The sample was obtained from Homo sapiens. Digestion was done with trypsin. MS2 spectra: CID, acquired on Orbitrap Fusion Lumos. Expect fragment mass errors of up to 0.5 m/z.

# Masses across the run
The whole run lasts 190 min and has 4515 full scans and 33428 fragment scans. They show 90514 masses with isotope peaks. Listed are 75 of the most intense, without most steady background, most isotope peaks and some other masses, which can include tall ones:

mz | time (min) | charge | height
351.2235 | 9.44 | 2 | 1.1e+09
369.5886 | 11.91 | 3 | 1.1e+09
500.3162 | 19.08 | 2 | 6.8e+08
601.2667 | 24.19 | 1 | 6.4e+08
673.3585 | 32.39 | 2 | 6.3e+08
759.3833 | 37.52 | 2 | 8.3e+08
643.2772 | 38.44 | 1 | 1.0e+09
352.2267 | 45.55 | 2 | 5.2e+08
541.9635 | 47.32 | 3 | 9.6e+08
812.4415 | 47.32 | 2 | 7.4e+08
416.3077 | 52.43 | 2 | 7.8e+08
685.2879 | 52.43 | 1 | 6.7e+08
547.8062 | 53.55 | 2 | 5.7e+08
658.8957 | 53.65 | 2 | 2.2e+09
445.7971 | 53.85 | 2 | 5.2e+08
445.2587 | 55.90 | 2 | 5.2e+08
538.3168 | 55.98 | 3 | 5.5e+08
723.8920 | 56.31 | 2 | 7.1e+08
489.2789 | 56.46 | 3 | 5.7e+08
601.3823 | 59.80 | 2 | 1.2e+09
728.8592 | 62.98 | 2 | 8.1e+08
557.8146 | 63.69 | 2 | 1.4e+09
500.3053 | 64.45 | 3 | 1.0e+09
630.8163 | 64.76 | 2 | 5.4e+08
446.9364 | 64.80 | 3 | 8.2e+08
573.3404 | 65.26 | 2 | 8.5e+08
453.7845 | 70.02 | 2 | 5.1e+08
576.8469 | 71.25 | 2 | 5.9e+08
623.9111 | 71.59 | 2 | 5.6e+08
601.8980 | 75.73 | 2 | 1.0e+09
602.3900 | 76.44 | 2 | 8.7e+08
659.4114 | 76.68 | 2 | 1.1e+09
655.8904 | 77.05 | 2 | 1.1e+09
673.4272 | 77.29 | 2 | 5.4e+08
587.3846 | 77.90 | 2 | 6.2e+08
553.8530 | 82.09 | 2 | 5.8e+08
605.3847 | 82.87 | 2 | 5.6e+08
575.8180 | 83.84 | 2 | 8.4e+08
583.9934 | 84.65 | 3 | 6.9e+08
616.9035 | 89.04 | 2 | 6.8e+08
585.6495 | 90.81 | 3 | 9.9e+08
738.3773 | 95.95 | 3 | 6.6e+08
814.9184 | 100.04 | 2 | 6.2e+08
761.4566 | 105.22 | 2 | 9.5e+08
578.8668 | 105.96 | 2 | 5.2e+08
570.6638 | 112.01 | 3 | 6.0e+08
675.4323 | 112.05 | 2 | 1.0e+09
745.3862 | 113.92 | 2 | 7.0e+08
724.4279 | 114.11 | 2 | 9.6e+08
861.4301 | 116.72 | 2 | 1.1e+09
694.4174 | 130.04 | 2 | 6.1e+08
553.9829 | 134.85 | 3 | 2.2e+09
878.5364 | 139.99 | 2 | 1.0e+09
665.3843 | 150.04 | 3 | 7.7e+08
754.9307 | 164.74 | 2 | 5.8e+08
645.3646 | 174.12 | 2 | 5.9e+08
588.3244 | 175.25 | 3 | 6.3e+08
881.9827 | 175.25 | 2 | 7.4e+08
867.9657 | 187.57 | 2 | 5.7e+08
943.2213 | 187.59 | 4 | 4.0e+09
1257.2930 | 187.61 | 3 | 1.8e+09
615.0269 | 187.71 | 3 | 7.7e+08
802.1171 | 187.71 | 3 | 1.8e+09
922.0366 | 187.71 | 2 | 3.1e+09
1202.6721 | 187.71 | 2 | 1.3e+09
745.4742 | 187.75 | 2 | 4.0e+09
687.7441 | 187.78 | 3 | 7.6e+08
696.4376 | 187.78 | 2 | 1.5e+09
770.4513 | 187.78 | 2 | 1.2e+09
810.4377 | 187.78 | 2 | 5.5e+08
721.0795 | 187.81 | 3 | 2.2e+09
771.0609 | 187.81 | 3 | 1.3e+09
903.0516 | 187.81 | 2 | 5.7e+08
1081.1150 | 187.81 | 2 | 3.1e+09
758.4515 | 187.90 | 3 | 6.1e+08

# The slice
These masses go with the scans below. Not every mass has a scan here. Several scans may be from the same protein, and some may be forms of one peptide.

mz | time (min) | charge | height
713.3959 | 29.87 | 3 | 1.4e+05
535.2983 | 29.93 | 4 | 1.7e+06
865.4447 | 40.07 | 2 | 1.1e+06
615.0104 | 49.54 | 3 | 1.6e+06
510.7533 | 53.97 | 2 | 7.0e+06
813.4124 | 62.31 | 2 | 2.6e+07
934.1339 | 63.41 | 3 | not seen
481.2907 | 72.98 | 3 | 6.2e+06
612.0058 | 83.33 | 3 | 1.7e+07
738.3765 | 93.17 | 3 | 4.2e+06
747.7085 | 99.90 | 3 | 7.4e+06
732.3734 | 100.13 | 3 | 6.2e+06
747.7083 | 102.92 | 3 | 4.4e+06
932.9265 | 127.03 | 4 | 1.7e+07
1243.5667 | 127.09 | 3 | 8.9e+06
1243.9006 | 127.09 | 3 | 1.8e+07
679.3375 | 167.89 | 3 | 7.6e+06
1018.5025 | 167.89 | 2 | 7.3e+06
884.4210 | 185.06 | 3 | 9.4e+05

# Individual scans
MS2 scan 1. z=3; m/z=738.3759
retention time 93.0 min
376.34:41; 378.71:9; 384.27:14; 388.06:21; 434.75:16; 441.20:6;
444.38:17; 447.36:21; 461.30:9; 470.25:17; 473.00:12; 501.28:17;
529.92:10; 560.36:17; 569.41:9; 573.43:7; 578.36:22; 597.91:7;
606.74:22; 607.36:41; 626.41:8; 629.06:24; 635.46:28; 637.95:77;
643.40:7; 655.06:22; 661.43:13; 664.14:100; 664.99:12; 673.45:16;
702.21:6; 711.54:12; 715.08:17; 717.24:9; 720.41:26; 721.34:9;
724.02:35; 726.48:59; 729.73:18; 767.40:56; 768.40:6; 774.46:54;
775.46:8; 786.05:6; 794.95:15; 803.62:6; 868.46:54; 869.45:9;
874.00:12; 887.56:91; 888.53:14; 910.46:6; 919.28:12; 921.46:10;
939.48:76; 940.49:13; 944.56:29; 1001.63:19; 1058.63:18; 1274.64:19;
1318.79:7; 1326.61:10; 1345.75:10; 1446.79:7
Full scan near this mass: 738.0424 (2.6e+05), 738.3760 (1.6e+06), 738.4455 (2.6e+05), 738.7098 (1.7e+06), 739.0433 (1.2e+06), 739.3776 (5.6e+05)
Peptide call: [+229.1629]-GC[+57.0215]ITIIGGGDTATC[+57.0215]C[+57.0215]AK[+229.1629], almost certain
From: Phosphoglycerate kinase 1 (PGK1, P00558)
Annotation: 376.34 [y1], 447.36 [y2], 607.36 [y3], 767.40 [y4], 384.27 [y4++], 868.46 [y5], 434.75 [y5++], 939.48 [y6], 470.25 [y6++], 606.74 [y9++], 635.46 [y10++], 1326.61 [y11], 664.14 [y11++], 720.41 [y12++], 560.36 [b3], 661.43 [b4], 774.46 [b5], 887.56 [b6], 944.56 [b7], 473.00 [b7++], 1001.63 [b8], 501.28 [b8++], 1058.63 [b9], 529.92 [b9++], 1274.64 [b11], 637.95 [b11++], 1345.75 [b12], 673.45 [b12++], 1446.79 [b13], 724.02 [b13++], 921.46 [y6-H2O], 569.41 [y8-H2O++], 597.91 [y9-H2O++], 626.41 [y10-H2O++], 711.54 [y12-H2O++], 643.40 [b4-H2O], 629.06 [b11-H2O++], 715.08 [b13-H2O++], 794.95 [b14-H2O++], 910.46 [b16-H2O++], 578.36 [y8++ or b10-H2O++], 768.40 [y4 M+1], 775.46 [b5 M+1], 869.45 [y5 M+1], 888.53 [b6 M+1], 940.49 [y6 M+1]

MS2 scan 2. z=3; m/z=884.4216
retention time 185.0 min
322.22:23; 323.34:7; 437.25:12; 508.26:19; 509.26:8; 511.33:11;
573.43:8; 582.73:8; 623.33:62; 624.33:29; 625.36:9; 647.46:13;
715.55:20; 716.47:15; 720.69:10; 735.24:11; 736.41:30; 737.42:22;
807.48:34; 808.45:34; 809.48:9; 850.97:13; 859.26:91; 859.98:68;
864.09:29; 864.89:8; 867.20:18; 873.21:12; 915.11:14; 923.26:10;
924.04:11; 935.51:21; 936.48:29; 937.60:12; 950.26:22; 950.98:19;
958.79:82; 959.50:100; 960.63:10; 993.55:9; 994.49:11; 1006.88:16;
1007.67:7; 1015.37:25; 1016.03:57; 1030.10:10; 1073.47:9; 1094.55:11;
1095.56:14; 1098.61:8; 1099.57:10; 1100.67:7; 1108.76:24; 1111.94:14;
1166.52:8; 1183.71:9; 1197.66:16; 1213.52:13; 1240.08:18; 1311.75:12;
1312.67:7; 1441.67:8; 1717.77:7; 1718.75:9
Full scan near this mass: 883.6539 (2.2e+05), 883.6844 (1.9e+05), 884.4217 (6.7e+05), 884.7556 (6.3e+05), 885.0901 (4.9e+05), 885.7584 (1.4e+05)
Peptide call: [+229.1629]-PALGFYDTSEENYQALDADFR, almost certain
From: Cell division cycle 5-like protein (CDC5L, Q99459)
Annotation: 322.22 [y2], 437.25 [y3], 508.26 [y4], 623.33 [y5], 736.41 [y6], 807.48 [y7], 935.51 [y8], 1098.61 [y9], 511.33 [b3], 715.55 [b5], 993.55 [b7], 1094.55 [b8], 720.69 [b11++], 859.26 [b13++], 923.26 [b14++], 958.79 [b15++], 1015.37 [b16++], 509.26 [y4 M+1], 624.33 [y5 M+1]

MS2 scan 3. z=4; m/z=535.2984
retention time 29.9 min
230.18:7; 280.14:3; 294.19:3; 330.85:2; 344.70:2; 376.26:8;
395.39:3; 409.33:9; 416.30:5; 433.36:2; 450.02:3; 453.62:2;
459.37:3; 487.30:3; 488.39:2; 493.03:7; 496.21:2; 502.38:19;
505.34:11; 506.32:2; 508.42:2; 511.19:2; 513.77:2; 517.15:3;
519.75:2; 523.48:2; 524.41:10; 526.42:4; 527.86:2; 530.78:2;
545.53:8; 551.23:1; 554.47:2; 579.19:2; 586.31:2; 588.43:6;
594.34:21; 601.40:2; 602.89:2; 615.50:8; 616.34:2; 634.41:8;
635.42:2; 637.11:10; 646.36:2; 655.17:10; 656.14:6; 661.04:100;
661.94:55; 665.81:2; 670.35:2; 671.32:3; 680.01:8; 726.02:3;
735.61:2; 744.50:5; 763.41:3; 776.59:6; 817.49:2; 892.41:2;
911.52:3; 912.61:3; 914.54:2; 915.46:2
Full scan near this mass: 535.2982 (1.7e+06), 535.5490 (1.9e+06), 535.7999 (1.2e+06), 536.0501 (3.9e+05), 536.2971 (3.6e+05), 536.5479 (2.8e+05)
Peptide call: [+229.1629]-K[+229.1629]TEWSREEEEK[+229.1629], almost certain
From: Cell division cycle 5-like protein (CDC5L, Q99459)
Annotation: 376.26 [y1], 505.34 [y2], 634.41 [y3], 763.41 [y4], 661.04 [y8++], 726.02 [y9++], 776.59 [y10++], 409.33 [b3++], 545.53 [b9+++], 487.30 [y2-H2O], 502.38 [b4++ or b8+++], 506.32 [y2 M+1], 635.42 [y3 M+1]

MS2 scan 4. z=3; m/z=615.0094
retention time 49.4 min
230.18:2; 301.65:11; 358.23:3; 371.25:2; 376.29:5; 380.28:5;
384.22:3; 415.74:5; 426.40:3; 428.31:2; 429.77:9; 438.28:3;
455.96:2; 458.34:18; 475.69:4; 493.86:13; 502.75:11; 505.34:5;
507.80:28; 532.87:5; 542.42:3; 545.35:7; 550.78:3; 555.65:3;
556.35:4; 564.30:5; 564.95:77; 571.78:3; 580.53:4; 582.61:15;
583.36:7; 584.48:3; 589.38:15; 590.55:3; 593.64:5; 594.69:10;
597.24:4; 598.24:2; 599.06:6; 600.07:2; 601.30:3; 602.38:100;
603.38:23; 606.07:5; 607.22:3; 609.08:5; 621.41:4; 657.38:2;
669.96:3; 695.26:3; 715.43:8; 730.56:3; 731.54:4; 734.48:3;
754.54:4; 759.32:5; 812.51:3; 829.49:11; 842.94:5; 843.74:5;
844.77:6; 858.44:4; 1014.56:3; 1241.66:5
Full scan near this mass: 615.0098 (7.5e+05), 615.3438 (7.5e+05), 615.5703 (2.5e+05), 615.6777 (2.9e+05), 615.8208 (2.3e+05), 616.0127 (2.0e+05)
Peptide call: [+229.1629]-AHSSM[+15.9949]VGVNLPQ[+0.9840]K[+229.1629], almost certain
From: Phosphoglycerate kinase 1 (PGK1, P00558)
Annotation: 376.29 [y1], 505.34 [y2], 602.38 [y3], 301.65 [y3++], 715.43 [y4], 829.49 [y5], 438.28 [b2], 759.32 [b5], 380.28 [b5++], 858.44 [b6], 429.77 [b6++], 458.34 [b7++], 1014.56 [b8], 507.80 [b8++], 564.95 [b9++], 1241.66 [b10], 621.41 [b10++], 669.96 [b11++], 734.48 [b12++], 812.51 [y5-NH3], 603.38 [y3 M+1]

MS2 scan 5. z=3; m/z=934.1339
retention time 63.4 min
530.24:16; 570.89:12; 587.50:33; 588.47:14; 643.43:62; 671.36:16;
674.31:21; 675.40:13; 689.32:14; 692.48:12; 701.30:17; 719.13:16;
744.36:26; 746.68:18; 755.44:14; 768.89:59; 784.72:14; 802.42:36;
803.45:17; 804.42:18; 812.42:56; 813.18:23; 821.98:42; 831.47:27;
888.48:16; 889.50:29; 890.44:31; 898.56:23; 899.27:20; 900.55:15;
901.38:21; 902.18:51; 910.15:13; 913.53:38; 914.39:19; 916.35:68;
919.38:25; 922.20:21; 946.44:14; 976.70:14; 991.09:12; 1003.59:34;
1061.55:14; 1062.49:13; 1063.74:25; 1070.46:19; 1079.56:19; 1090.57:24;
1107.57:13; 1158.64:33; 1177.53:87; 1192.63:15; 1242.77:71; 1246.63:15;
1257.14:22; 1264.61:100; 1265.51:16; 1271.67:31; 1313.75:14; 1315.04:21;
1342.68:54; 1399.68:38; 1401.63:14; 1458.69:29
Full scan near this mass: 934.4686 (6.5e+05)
Peptide call: [+229.1629]-SPSSTLSGPDLAGHSSSATSTPEELR, almost certain
From: Proline-rich protein 36 (PRR36, Q9H6K5)
Annotation: 643.43 [y5], 744.36 [y6], 831.47 [y7], 1003.59 [y9], 1090.57 [y10], 1177.53 [y11], 1264.61 [y12], 1401.63 [y13], 701.30 [y13++], 1458.69 [y14], 821.98 [y16++], 1242.77 [y25++], 689.32 [b5], 802.42 [b6], 889.50 [b7], 946.44 [b8], 1158.64 [b10], 1271.67 [b11], 1342.68 [b12], 1399.68 [b13], 768.89 [b14++], 812.42 [b15++], 1079.56 [b21++], 1192.63 [b23++], 1257.14 [b24++], 1313.75 [b25++], 1246.63 [y12-H2O], 991.09 [y20-H2O++], 671.36 [b5-H2O], 890.44 [b17-H2O++], 976.70 [b19-H2O++], 803.45 [b6 M+1], 1265.51 [y12 M+1]

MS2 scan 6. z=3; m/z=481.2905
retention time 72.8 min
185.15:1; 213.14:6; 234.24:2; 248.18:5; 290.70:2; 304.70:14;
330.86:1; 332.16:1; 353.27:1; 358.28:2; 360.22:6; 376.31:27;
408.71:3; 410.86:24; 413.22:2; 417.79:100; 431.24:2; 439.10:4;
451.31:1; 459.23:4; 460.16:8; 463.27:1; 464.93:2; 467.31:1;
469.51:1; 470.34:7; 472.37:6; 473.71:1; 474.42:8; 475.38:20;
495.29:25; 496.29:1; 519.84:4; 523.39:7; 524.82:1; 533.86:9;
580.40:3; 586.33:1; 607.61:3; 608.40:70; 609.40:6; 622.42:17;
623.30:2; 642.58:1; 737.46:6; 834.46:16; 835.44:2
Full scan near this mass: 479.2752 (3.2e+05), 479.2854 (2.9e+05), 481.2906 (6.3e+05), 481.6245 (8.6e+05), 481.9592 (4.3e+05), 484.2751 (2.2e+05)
Peptide call: [+229.1629]-QHLPDFVK[+229.1629], almost certain
From: Centrosome-associated protein 350 (CEP350, Q5VT06)
Annotation: 376.31 [y1], 475.38 [y2], 622.42 [y3], 737.46 [y4], 834.46 [y5], 417.79 [y5++], 474.42 [y6++], 495.29 [b2], 248.18 [b2++], 608.40 [b3], 304.70 [b3++], 410.86 [b5++], 360.22 [y4-H2O++], 408.71 [y5-H2O++], 580.40 [a3], 533.86 [b7++ or y7-H2O++], 496.29 [b2 M+1], 609.40 [b3 M+1], 623.30 [y3 M+1], 835.44 [y5 M+1]

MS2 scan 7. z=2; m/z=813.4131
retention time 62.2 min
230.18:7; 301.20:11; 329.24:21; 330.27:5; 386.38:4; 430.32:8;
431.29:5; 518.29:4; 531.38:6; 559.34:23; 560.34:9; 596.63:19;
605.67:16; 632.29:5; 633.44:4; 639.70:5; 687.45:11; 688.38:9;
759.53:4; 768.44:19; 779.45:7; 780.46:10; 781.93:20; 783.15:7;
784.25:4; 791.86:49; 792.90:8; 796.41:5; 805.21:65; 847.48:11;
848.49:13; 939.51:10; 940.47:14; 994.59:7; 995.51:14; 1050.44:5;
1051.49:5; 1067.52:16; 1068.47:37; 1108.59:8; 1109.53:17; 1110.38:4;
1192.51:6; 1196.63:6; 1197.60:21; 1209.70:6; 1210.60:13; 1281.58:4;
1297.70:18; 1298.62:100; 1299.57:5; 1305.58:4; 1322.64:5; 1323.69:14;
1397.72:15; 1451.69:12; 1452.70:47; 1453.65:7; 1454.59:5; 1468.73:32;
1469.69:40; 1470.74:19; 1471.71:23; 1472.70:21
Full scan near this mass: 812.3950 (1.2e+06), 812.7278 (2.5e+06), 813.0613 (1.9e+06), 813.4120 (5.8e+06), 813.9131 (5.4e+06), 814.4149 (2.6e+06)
Peptide call: [+229.1629]-VTEQC[+57.0215]FNTLER, almost certain
From: Integrator complex subunit 10 (INTS10, Q9NVR2)
Annotation: 518.29 [y4], 632.29 [y5], 779.45 [y6], 939.51 [y7], 1067.52 [y8], 1196.63 [y9], 1297.70 [y10], 329.24 [b1], 430.32 [b2], 559.34 [b3], 687.45 [b4], 847.48 [b5], 994.59 [b6], 1108.59 [b7], 1209.70 [b8], 1322.64 [b9], 1451.69 [b10], 1050.44 [y8-NH3], 1192.51 [b8-NH3], 1305.58 [b9-NH3], 301.20 [a1], 531.38 [a3], 560.34 [b3 M+1]

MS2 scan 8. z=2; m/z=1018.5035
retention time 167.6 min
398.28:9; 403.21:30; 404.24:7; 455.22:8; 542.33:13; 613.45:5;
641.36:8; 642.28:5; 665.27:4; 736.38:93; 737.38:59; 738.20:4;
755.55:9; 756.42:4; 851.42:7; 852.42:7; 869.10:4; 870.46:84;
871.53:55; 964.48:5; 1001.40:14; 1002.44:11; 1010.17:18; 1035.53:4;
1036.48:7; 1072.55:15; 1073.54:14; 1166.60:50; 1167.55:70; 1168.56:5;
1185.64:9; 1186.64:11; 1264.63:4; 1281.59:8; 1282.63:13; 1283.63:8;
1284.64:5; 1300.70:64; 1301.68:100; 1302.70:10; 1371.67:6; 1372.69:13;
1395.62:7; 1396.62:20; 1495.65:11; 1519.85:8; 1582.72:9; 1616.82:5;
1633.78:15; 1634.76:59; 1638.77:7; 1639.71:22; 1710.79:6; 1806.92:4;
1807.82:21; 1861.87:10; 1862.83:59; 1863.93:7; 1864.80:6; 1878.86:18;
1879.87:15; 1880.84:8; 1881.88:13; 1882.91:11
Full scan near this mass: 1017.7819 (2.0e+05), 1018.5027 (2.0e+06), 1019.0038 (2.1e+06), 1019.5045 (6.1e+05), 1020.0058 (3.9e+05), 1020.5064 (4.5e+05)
Peptide call: [+229.1629]-PAGSVNDMALDAFDLDR, almost certain
From: Ena/VASP-like protein (EVL, Q9UI08)
Annotation: 403.21 [y3], 665.27 [y5], 736.38 [y6], 851.42 [y7], 964.48 [y8], 1035.53 [y9], 1166.60 [y10], 1281.59 [y11], 1395.62 [y12], 1638.77 [y15], 398.28 [b2], 455.22 [b3], 542.33 [b4], 641.36 [b5], 755.55 [b6], 870.46 [b7], 1001.40 [b8], 1072.55 [b9], 1185.64 [b10], 1300.70 [b11], 1371.67 [b12], 1633.78 [b14], 1861.87 [b16], 1264.63 [y11-NH3], 1167.55 [b10-H2O], 1282.63 [b11-H2O], 1616.82 [b14-NH3], 613.45 [a5], 404.24 [y3 M+1], 756.42 [b6 M+1], 871.53 [b7 M+1], 1002.44 [b8 M+1]

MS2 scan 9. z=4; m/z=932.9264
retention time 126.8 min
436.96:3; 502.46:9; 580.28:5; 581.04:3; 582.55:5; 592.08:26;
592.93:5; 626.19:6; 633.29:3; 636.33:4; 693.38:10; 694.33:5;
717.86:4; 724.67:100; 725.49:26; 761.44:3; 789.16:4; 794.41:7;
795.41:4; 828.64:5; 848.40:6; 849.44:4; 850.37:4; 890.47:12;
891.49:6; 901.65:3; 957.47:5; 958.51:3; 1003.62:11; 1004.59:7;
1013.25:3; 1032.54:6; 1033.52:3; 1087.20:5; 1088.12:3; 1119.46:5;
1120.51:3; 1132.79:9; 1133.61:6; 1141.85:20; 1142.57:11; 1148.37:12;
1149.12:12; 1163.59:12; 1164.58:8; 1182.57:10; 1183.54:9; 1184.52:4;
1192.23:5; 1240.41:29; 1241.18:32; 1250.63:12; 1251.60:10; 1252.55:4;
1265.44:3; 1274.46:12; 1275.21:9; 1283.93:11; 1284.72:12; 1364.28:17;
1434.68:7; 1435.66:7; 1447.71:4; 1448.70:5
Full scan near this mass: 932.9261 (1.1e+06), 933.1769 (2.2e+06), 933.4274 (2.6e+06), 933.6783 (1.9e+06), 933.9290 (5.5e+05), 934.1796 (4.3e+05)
Peptide call: [+229.1629]-QASTGSELC[+57.0215]SPSPGSGSFGEEPPAPQYTGPFC[+57.0215]GR, highly likely
From: SAM and SH3 domain-containing protein 3 (SASH3, O75995)
Annotation: 636.33 [y5], 693.38 [y6], 794.41 [y7], 957.47 [y8], 1182.57 [y10], 592.08 [y10++], 1447.71 [y13], 724.67 [y13++], 1148.37 [y22++], 1240.41 [y24++], 1283.93 [y25++], 761.44 [b6], 890.47 [b7], 502.46 [b8++], 1163.59 [b9], 1250.63 [b10], 1434.68 [b12], 1141.85 [b21++], 1132.79 [b21-H2O++], 1003.62 [b8 or b19-H2O++], 1274.46 [b24++ or y25-H2O++], 694.33 [y6 M+1], 795.41 [y7 M+1], 891.49 [b7 M+1], 958.51 [y8 M+1], 1183.54 [y10 M+1], 1251.60 [b10 M+1], 1435.66 [b12 M+1], 1448.70 [y13 M+1]

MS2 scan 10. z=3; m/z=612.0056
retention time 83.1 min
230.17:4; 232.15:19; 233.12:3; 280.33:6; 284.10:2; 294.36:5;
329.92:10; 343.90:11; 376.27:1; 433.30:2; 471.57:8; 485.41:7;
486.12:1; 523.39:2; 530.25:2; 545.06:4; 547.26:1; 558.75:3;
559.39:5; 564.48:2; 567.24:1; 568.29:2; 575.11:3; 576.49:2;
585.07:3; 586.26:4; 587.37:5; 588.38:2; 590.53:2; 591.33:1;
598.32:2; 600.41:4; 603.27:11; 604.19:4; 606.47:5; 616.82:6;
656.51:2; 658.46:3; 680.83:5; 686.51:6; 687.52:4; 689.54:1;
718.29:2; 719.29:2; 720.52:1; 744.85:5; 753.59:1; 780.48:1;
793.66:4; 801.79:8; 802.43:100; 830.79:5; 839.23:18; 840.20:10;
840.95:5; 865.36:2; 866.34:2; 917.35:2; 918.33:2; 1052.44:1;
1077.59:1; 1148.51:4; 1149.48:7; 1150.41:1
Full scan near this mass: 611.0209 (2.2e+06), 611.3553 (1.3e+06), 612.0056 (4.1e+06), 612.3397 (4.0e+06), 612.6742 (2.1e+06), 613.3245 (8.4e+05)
Peptide call: [+229.1629]-K[+229.1629]VPWFDQQN[+0.9840]GR, highly likely
From: Histone H1.10 (H1-10, Q92522)
Annotation: 232.15 [y2], 603.27 [y5], 718.29 [y6], 865.36 [y7], 1148.51 [y9], 587.37 [b1], 686.51 [b2], 343.90 [b2++], 485.41 [b4++], 802.43 [b9++], 658.46 [a2], 588.38 [b1 M+1], 604.19 [y5 M+1]

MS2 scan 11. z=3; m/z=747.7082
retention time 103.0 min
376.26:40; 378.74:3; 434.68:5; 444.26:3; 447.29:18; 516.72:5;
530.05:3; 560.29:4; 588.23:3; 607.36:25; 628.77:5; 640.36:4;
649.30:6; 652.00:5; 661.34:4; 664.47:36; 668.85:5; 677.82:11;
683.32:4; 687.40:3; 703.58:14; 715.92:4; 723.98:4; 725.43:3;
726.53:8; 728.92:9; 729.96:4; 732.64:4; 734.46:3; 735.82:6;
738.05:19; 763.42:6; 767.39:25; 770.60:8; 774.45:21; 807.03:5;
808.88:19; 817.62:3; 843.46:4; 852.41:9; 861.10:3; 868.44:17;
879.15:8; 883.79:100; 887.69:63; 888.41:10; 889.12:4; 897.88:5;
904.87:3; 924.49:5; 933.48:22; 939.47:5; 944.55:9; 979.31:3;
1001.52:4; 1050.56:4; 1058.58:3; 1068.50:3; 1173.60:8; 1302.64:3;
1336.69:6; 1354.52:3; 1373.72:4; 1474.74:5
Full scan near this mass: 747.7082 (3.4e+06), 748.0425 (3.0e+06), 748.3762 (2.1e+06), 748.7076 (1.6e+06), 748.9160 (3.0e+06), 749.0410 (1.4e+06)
Relative to scan 1, the neutral mass is about 28.00 Da heavier. Shared peaks include that scan's b9, y1, y2, y3, y4, y5, y5++ and y6. Moved by the same mass, divided by the ion's charge: scan 1's b11 to 1302.64, b11++ to 652.00, b12 to 1373.72, b12++ to 687.40, b13 to 1474.74.
Peptide call: [+229.1629]-GC[+57.0215]ITIIGGGDT[+27.9949]ATC[+57.0215]C[+57.0215]AK[+229.1629], highly likely
From: Phosphoglycerate kinase 1 (PGK1, P00558)
Annotation: 376.26 [y1], 447.29 [y2], 607.36 [y3], 767.39 [y4], 868.44 [y5], 434.68 [y5++], 939.47 [y6], 1068.50 [y7], 649.30 [y10++], 1354.52 [y11], 677.82 [y11++], 734.46 [y12++], 560.29 [b3], 661.34 [b4], 774.45 [b5], 887.69 [b6], 944.55 [b7], 1001.52 [b8], 1058.58 [b9], 1173.60 [b10], 1302.64 [b11], 652.00 [b11++], 1373.72 [b12], 687.40 [b12++], 1474.74 [b13], 738.05 [b13++], 933.48 [b16++], 1050.56 [y7-H2O], 668.85 [y11-H2O++], 728.92 [b13-H2O++], 808.88 [b14-H2O++], 924.49 [b16-H2O++]

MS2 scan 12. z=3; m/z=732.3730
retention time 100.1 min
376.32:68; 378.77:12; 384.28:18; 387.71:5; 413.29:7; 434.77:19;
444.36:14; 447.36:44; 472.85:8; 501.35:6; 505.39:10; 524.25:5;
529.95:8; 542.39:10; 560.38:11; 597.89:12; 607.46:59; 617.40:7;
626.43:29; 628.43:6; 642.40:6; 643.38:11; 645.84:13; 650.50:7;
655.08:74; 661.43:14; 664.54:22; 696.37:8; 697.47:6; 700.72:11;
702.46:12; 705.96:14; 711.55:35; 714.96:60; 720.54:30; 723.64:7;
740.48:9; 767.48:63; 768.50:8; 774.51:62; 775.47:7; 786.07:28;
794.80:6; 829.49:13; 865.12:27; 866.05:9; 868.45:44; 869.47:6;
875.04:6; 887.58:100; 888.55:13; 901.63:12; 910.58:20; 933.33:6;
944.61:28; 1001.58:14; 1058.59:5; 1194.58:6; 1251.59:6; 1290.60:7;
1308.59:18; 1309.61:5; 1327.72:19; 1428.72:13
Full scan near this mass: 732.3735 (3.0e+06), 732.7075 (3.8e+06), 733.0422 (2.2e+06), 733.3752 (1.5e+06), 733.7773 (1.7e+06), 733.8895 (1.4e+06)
Peptide call: [+229.1629]-GC[+57.0215]ITIIGGGD[-18.0106]TATC[+57.0215]C[+57.0215]AK[+229.1629], about even; [+229.1629]-GC[+57.0215]ITIIGGGDT[-18.0106]ATC[+57.0215]C[+57.0215]AK[+229.1629], about even
Too few site-determining ions to place the modification firmly.
From: Phosphoglycerate kinase 1 (PGK1, P00558)
Annotation under the best match: 376.32 [y1], 447.36 [y2], 607.46 [y3], 767.48 [y4], 384.28 [y4++], 868.45 [y5], 434.77 [y5++], 1194.58 [y9], 597.89 [y9++], 1251.59 [y10], 626.43 [y10++], 1308.59 [y11], 655.08 [y11++], 711.55 [y12++], 560.38 [b3], 661.43 [b4], 774.51 [b5], 887.58 [b6], 444.36 [b6++], 944.61 [b7], 472.85 [b7++], 1001.58 [b8], 501.35 [b8++], 1058.59 [b9], 529.95 [b9++], 1327.72 [b12], 664.54 [b12++], 1428.72 [b13], 714.96 [b13++], 794.80 [b14++], 910.58 [b16++], 617.40 [y10-H2O++], 1290.60 [y11-H2O], 645.84 [y11-H2O++], 702.46 [y12-H2O++], 542.39 [b3-H2O], 643.38 [b4-H2O], 705.96 [b13-H2O++], 786.07 [b14-H2O++], 901.63 [b16-H2O++], 768.50 [y4 M+1], 775.47 [b5 M+1], 888.55 [b6 M+1], 1309.61 [y11 M+1]

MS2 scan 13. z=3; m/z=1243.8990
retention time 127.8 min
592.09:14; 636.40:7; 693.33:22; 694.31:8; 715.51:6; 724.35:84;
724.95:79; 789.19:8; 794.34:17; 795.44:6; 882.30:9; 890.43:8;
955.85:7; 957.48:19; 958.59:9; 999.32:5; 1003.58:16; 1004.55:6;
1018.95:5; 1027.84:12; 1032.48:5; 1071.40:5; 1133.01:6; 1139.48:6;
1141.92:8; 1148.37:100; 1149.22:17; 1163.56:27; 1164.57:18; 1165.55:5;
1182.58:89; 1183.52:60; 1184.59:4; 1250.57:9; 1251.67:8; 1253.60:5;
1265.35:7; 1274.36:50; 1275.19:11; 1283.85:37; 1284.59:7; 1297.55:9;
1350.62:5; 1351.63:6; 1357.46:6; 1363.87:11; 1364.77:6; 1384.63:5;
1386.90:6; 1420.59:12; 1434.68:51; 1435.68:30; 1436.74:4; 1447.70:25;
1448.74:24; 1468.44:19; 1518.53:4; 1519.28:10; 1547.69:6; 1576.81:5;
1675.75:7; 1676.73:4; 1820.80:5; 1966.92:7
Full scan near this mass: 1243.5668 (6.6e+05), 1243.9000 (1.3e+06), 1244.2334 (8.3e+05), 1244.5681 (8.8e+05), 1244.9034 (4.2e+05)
Peptide call: [+229.1629]-QASTGSELC[+57.0215]SPSPGSGSFGEEPPAPQYTGPFC[+57.0215]GR as its M+1 isotope, highly likely; [+229.1629]-Q[+0.9840]ASTGSELC[+57.0215]SPSPGSGSFGEEPPAPQYTGPFC[+57.0215]GR, less likely
Either deamidation, or the instrument picked a heavier isotope.
From: SAM and SH3 domain-containing protein 3 (SASH3, O75995)
Annotation under the best match: 636.40 [y5], 693.33 [y6], 794.34 [y7], 957.48 [y8], 1182.58 [y10], 592.09 [y10++], 1253.60 [y11], 1350.62 [y12], 1447.70 [y13], 724.35 [y13++], 1576.81 [y14], 1027.84 [y19++], 1148.37 [y22++], 1283.85 [y25++], 1363.87 [y26++], 1420.59 [y27++], 890.43 [b7], 1003.58 [b8], 1163.56 [b9], 1250.57 [b10], 1434.68 [b12], 1675.75 [b15], 1966.92 [b18], 1141.92 [b21++], 1274.36 [b24++], 1386.90 [b26++], 1468.44 [b27++], 694.31 [y6 M+1], 795.44 [y7 M+1], 958.59 [y8 M+1], 1004.55 [b8 M+1], 1183.52 [y10 M+1], 1251.67 [b10 M+1], 1351.63 [y12 M+1], 1435.68 [b12 M+1], 1448.74 [y13 M+1], 1676.73 [b15 M+1]

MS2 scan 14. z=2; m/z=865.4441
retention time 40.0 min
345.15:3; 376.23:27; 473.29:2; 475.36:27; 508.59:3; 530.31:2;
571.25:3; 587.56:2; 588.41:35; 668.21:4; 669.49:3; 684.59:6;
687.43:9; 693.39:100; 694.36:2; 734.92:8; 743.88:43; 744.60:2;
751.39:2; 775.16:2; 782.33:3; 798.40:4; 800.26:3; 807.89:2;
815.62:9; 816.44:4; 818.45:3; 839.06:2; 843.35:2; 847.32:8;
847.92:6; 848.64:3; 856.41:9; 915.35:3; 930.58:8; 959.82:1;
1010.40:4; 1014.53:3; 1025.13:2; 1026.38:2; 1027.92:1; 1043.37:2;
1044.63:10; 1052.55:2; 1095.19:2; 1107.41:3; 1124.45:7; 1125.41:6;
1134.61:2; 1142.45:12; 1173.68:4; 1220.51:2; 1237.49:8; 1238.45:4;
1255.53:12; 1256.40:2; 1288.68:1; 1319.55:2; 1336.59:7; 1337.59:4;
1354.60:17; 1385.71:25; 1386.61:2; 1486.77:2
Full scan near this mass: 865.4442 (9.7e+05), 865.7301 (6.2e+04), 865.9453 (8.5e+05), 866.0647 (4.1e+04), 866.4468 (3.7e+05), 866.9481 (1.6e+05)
Peptide call: DQTPDENDQVIVK[+229.1629], almost certain
From: Insulin-like growth factor 2 mRNA-binding protein 1 (IGF2BP1, Q9NZI8)
Annotation: 376.23 [y1], 475.36 [y2], 588.41 [y3], 687.43 [y4], 815.62 [y5], 930.58 [y6], 1044.63 [y7], 1173.68 [y8], 1385.71 [y10], 693.39 [y10++], 1486.77 [y11], 743.88 [y11++], 807.89 [y12++], 345.15 [b3], 800.26 [b7], 915.35 [b8], 1043.37 [b9], 1142.45 [b10], 1255.53 [b11], 1354.60 [b12], 669.49 [y4-H2O], 734.92 [y11-H2O++], 668.21 [b6-H2O], 782.33 [b7-H2O], 1124.45 [b10-H2O], 1237.49 [b11-H2O], 1336.59 [b12-H2O], 856.41 [precursor-H2O++], 816.44 [y5 M+1], 1256.40 [b11 M+1], 1386.61 [y10 M+1]

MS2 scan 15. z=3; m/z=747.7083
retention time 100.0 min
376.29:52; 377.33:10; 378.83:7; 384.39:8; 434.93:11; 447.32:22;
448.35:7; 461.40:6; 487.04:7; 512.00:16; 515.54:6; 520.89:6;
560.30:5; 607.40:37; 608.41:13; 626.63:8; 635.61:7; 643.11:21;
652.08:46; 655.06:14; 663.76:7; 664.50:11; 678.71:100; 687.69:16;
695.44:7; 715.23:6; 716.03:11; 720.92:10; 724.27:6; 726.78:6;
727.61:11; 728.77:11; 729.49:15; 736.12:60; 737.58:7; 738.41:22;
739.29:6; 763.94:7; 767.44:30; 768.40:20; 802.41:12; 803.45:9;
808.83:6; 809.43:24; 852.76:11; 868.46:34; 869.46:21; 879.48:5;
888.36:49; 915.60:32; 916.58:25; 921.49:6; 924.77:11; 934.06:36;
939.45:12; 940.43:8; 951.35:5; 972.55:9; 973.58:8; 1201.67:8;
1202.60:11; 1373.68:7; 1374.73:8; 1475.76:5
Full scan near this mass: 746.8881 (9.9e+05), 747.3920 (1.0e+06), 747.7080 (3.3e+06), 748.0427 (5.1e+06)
Same precursor as scan 11, but 3 min earlier. A modification may sit on another residue here, which would move the fragments between the two sites. Shared peaks include that scan's b12++, y1, y2, y3, y4, y5, y5++ and y6.
Peptide call: [+229.1629]-GC[+57.0215]IT[+27.9949]IIGGGDTATC[+57.0215]C[+57.0215]AK[+229.1629], highly likely
From: Phosphoglycerate kinase 1 (PGK1, P00558)
Annotation: 376.29 [y1], 447.32 [y2], 607.40 [y3], 767.44 [y4], 384.39 [y4++], 868.46 [y5], 434.93 [y5++], 939.45 [y6], 520.89 [y7++], 635.61 [y10++], 663.76 [y11++], 560.30 [b3], 802.41 [b5], 915.60 [b6], 972.55 [b7], 515.54 [b8++], 1201.67 [b10], 652.08 [b11++], 1373.68 [b12], 687.69 [b12++], 921.49 [y6-H2O], 655.06 [y11-H2O++], 643.11 [b11-H2O++], 678.71 [b12-H2O++], 808.83 [b14-H2O++], 377.33 [y1 M+1], 448.35 [y2 M+1], 608.41 [y3 M+1], 869.46 [y5 M+1], 940.43 [y6 M+1]

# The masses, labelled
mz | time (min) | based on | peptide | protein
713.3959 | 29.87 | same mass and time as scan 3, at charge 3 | [+229.1629]-K[+229.1629]TEWSREEEEK[+229.1629] | CDC5L
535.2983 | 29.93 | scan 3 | [+229.1629]-K[+229.1629]TEWSREEEEK[+229.1629] | CDC5L
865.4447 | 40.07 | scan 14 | DQTPDENDQVIVK[+229.1629] | IGF2BP1
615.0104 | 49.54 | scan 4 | [+229.1629]-AHSSM[+15.9949]VGVNLPQ[+0.9840]K[+229.1629] | PGK1
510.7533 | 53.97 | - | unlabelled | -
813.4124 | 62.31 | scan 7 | [+229.1629]-VTEQC[+57.0215]FNTLER | INTS10
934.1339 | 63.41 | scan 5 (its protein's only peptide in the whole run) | [+229.1629]-SPSSTLSGPDLAGHSSSATSTPEELR | PRR36 (rests on one peptide)
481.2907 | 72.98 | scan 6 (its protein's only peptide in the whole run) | [+229.1629]-QHLPDFVK[+229.1629] | CEP350 (rests on one peptide)
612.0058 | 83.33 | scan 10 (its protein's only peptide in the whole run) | [+229.1629]-K[+229.1629]VPWFDQQN[+0.9840]GR | H1-10 (rests on one peptide)
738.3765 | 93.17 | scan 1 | [+229.1629]-GC[+57.0215]ITIIGGGDTATC[+57.0215]C[+57.0215]AK[+229.1629] | PGK1
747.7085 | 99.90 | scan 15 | [+229.1629]-GC[+57.0215]IT[+27.9949]IIGGGDTATC[+57.0215]C[+57.0215]AK[+229.1629] | PGK1
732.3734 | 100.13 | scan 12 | [+229.1629]-GC[+57.0215]ITIIGGGD[-18.0106]TATC[+57.0215]C[+57.0215]AK[+229.1629] (site uncertain) | PGK1
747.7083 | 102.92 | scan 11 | [+229.1629]-GC[+57.0215]ITIIGGGDT[+27.9949]ATC[+57.0215]C[+57.0215]AK[+229.1629] | PGK1
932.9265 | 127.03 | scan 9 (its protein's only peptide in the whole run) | [+229.1629]-QASTGSELC[+57.0215]SPSPGSGSFGEEPPAPQYTGPFC[+57.0215]GR | SASH3 (rests on one peptide)
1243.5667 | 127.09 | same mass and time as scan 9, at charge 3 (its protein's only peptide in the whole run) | [+229.1629]-QASTGSELC[+57.0215]SPSPGSGSFGEEPPAPQYTGPFC[+57.0215]GR | SASH3 (rests on one peptide)
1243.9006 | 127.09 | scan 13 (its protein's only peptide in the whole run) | [+229.1629]-QASTGSELC[+57.0215]SPSPGSGSFGEEPPAPQYTGPFC[+57.0215]GR as its M+1 isotope | SASH3 (rests on one peptide)
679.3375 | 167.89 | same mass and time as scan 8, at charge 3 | [+229.1629]-PAGSVNDMALDAFDLDR | EVL
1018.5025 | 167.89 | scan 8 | [+229.1629]-PAGSVNDMALDAFDLDR | EVL
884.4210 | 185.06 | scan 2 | [+229.1629]-PALGFYDTSEENYQALDADFR | CDC5L

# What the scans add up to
- Scans 1, 4, 11, 12 and 15: 2 peptides of Phosphoglycerate kinase 1 (PGK1, P00558). These scans cover residues 172-184 and 366-382 of its 417 residues.
- Scans 2 and 3: 2 peptides of Cell division cycle 5-like protein (CDC5L, Q99459). These scans cover residues 60-70 and 220-240 of its 802 residues.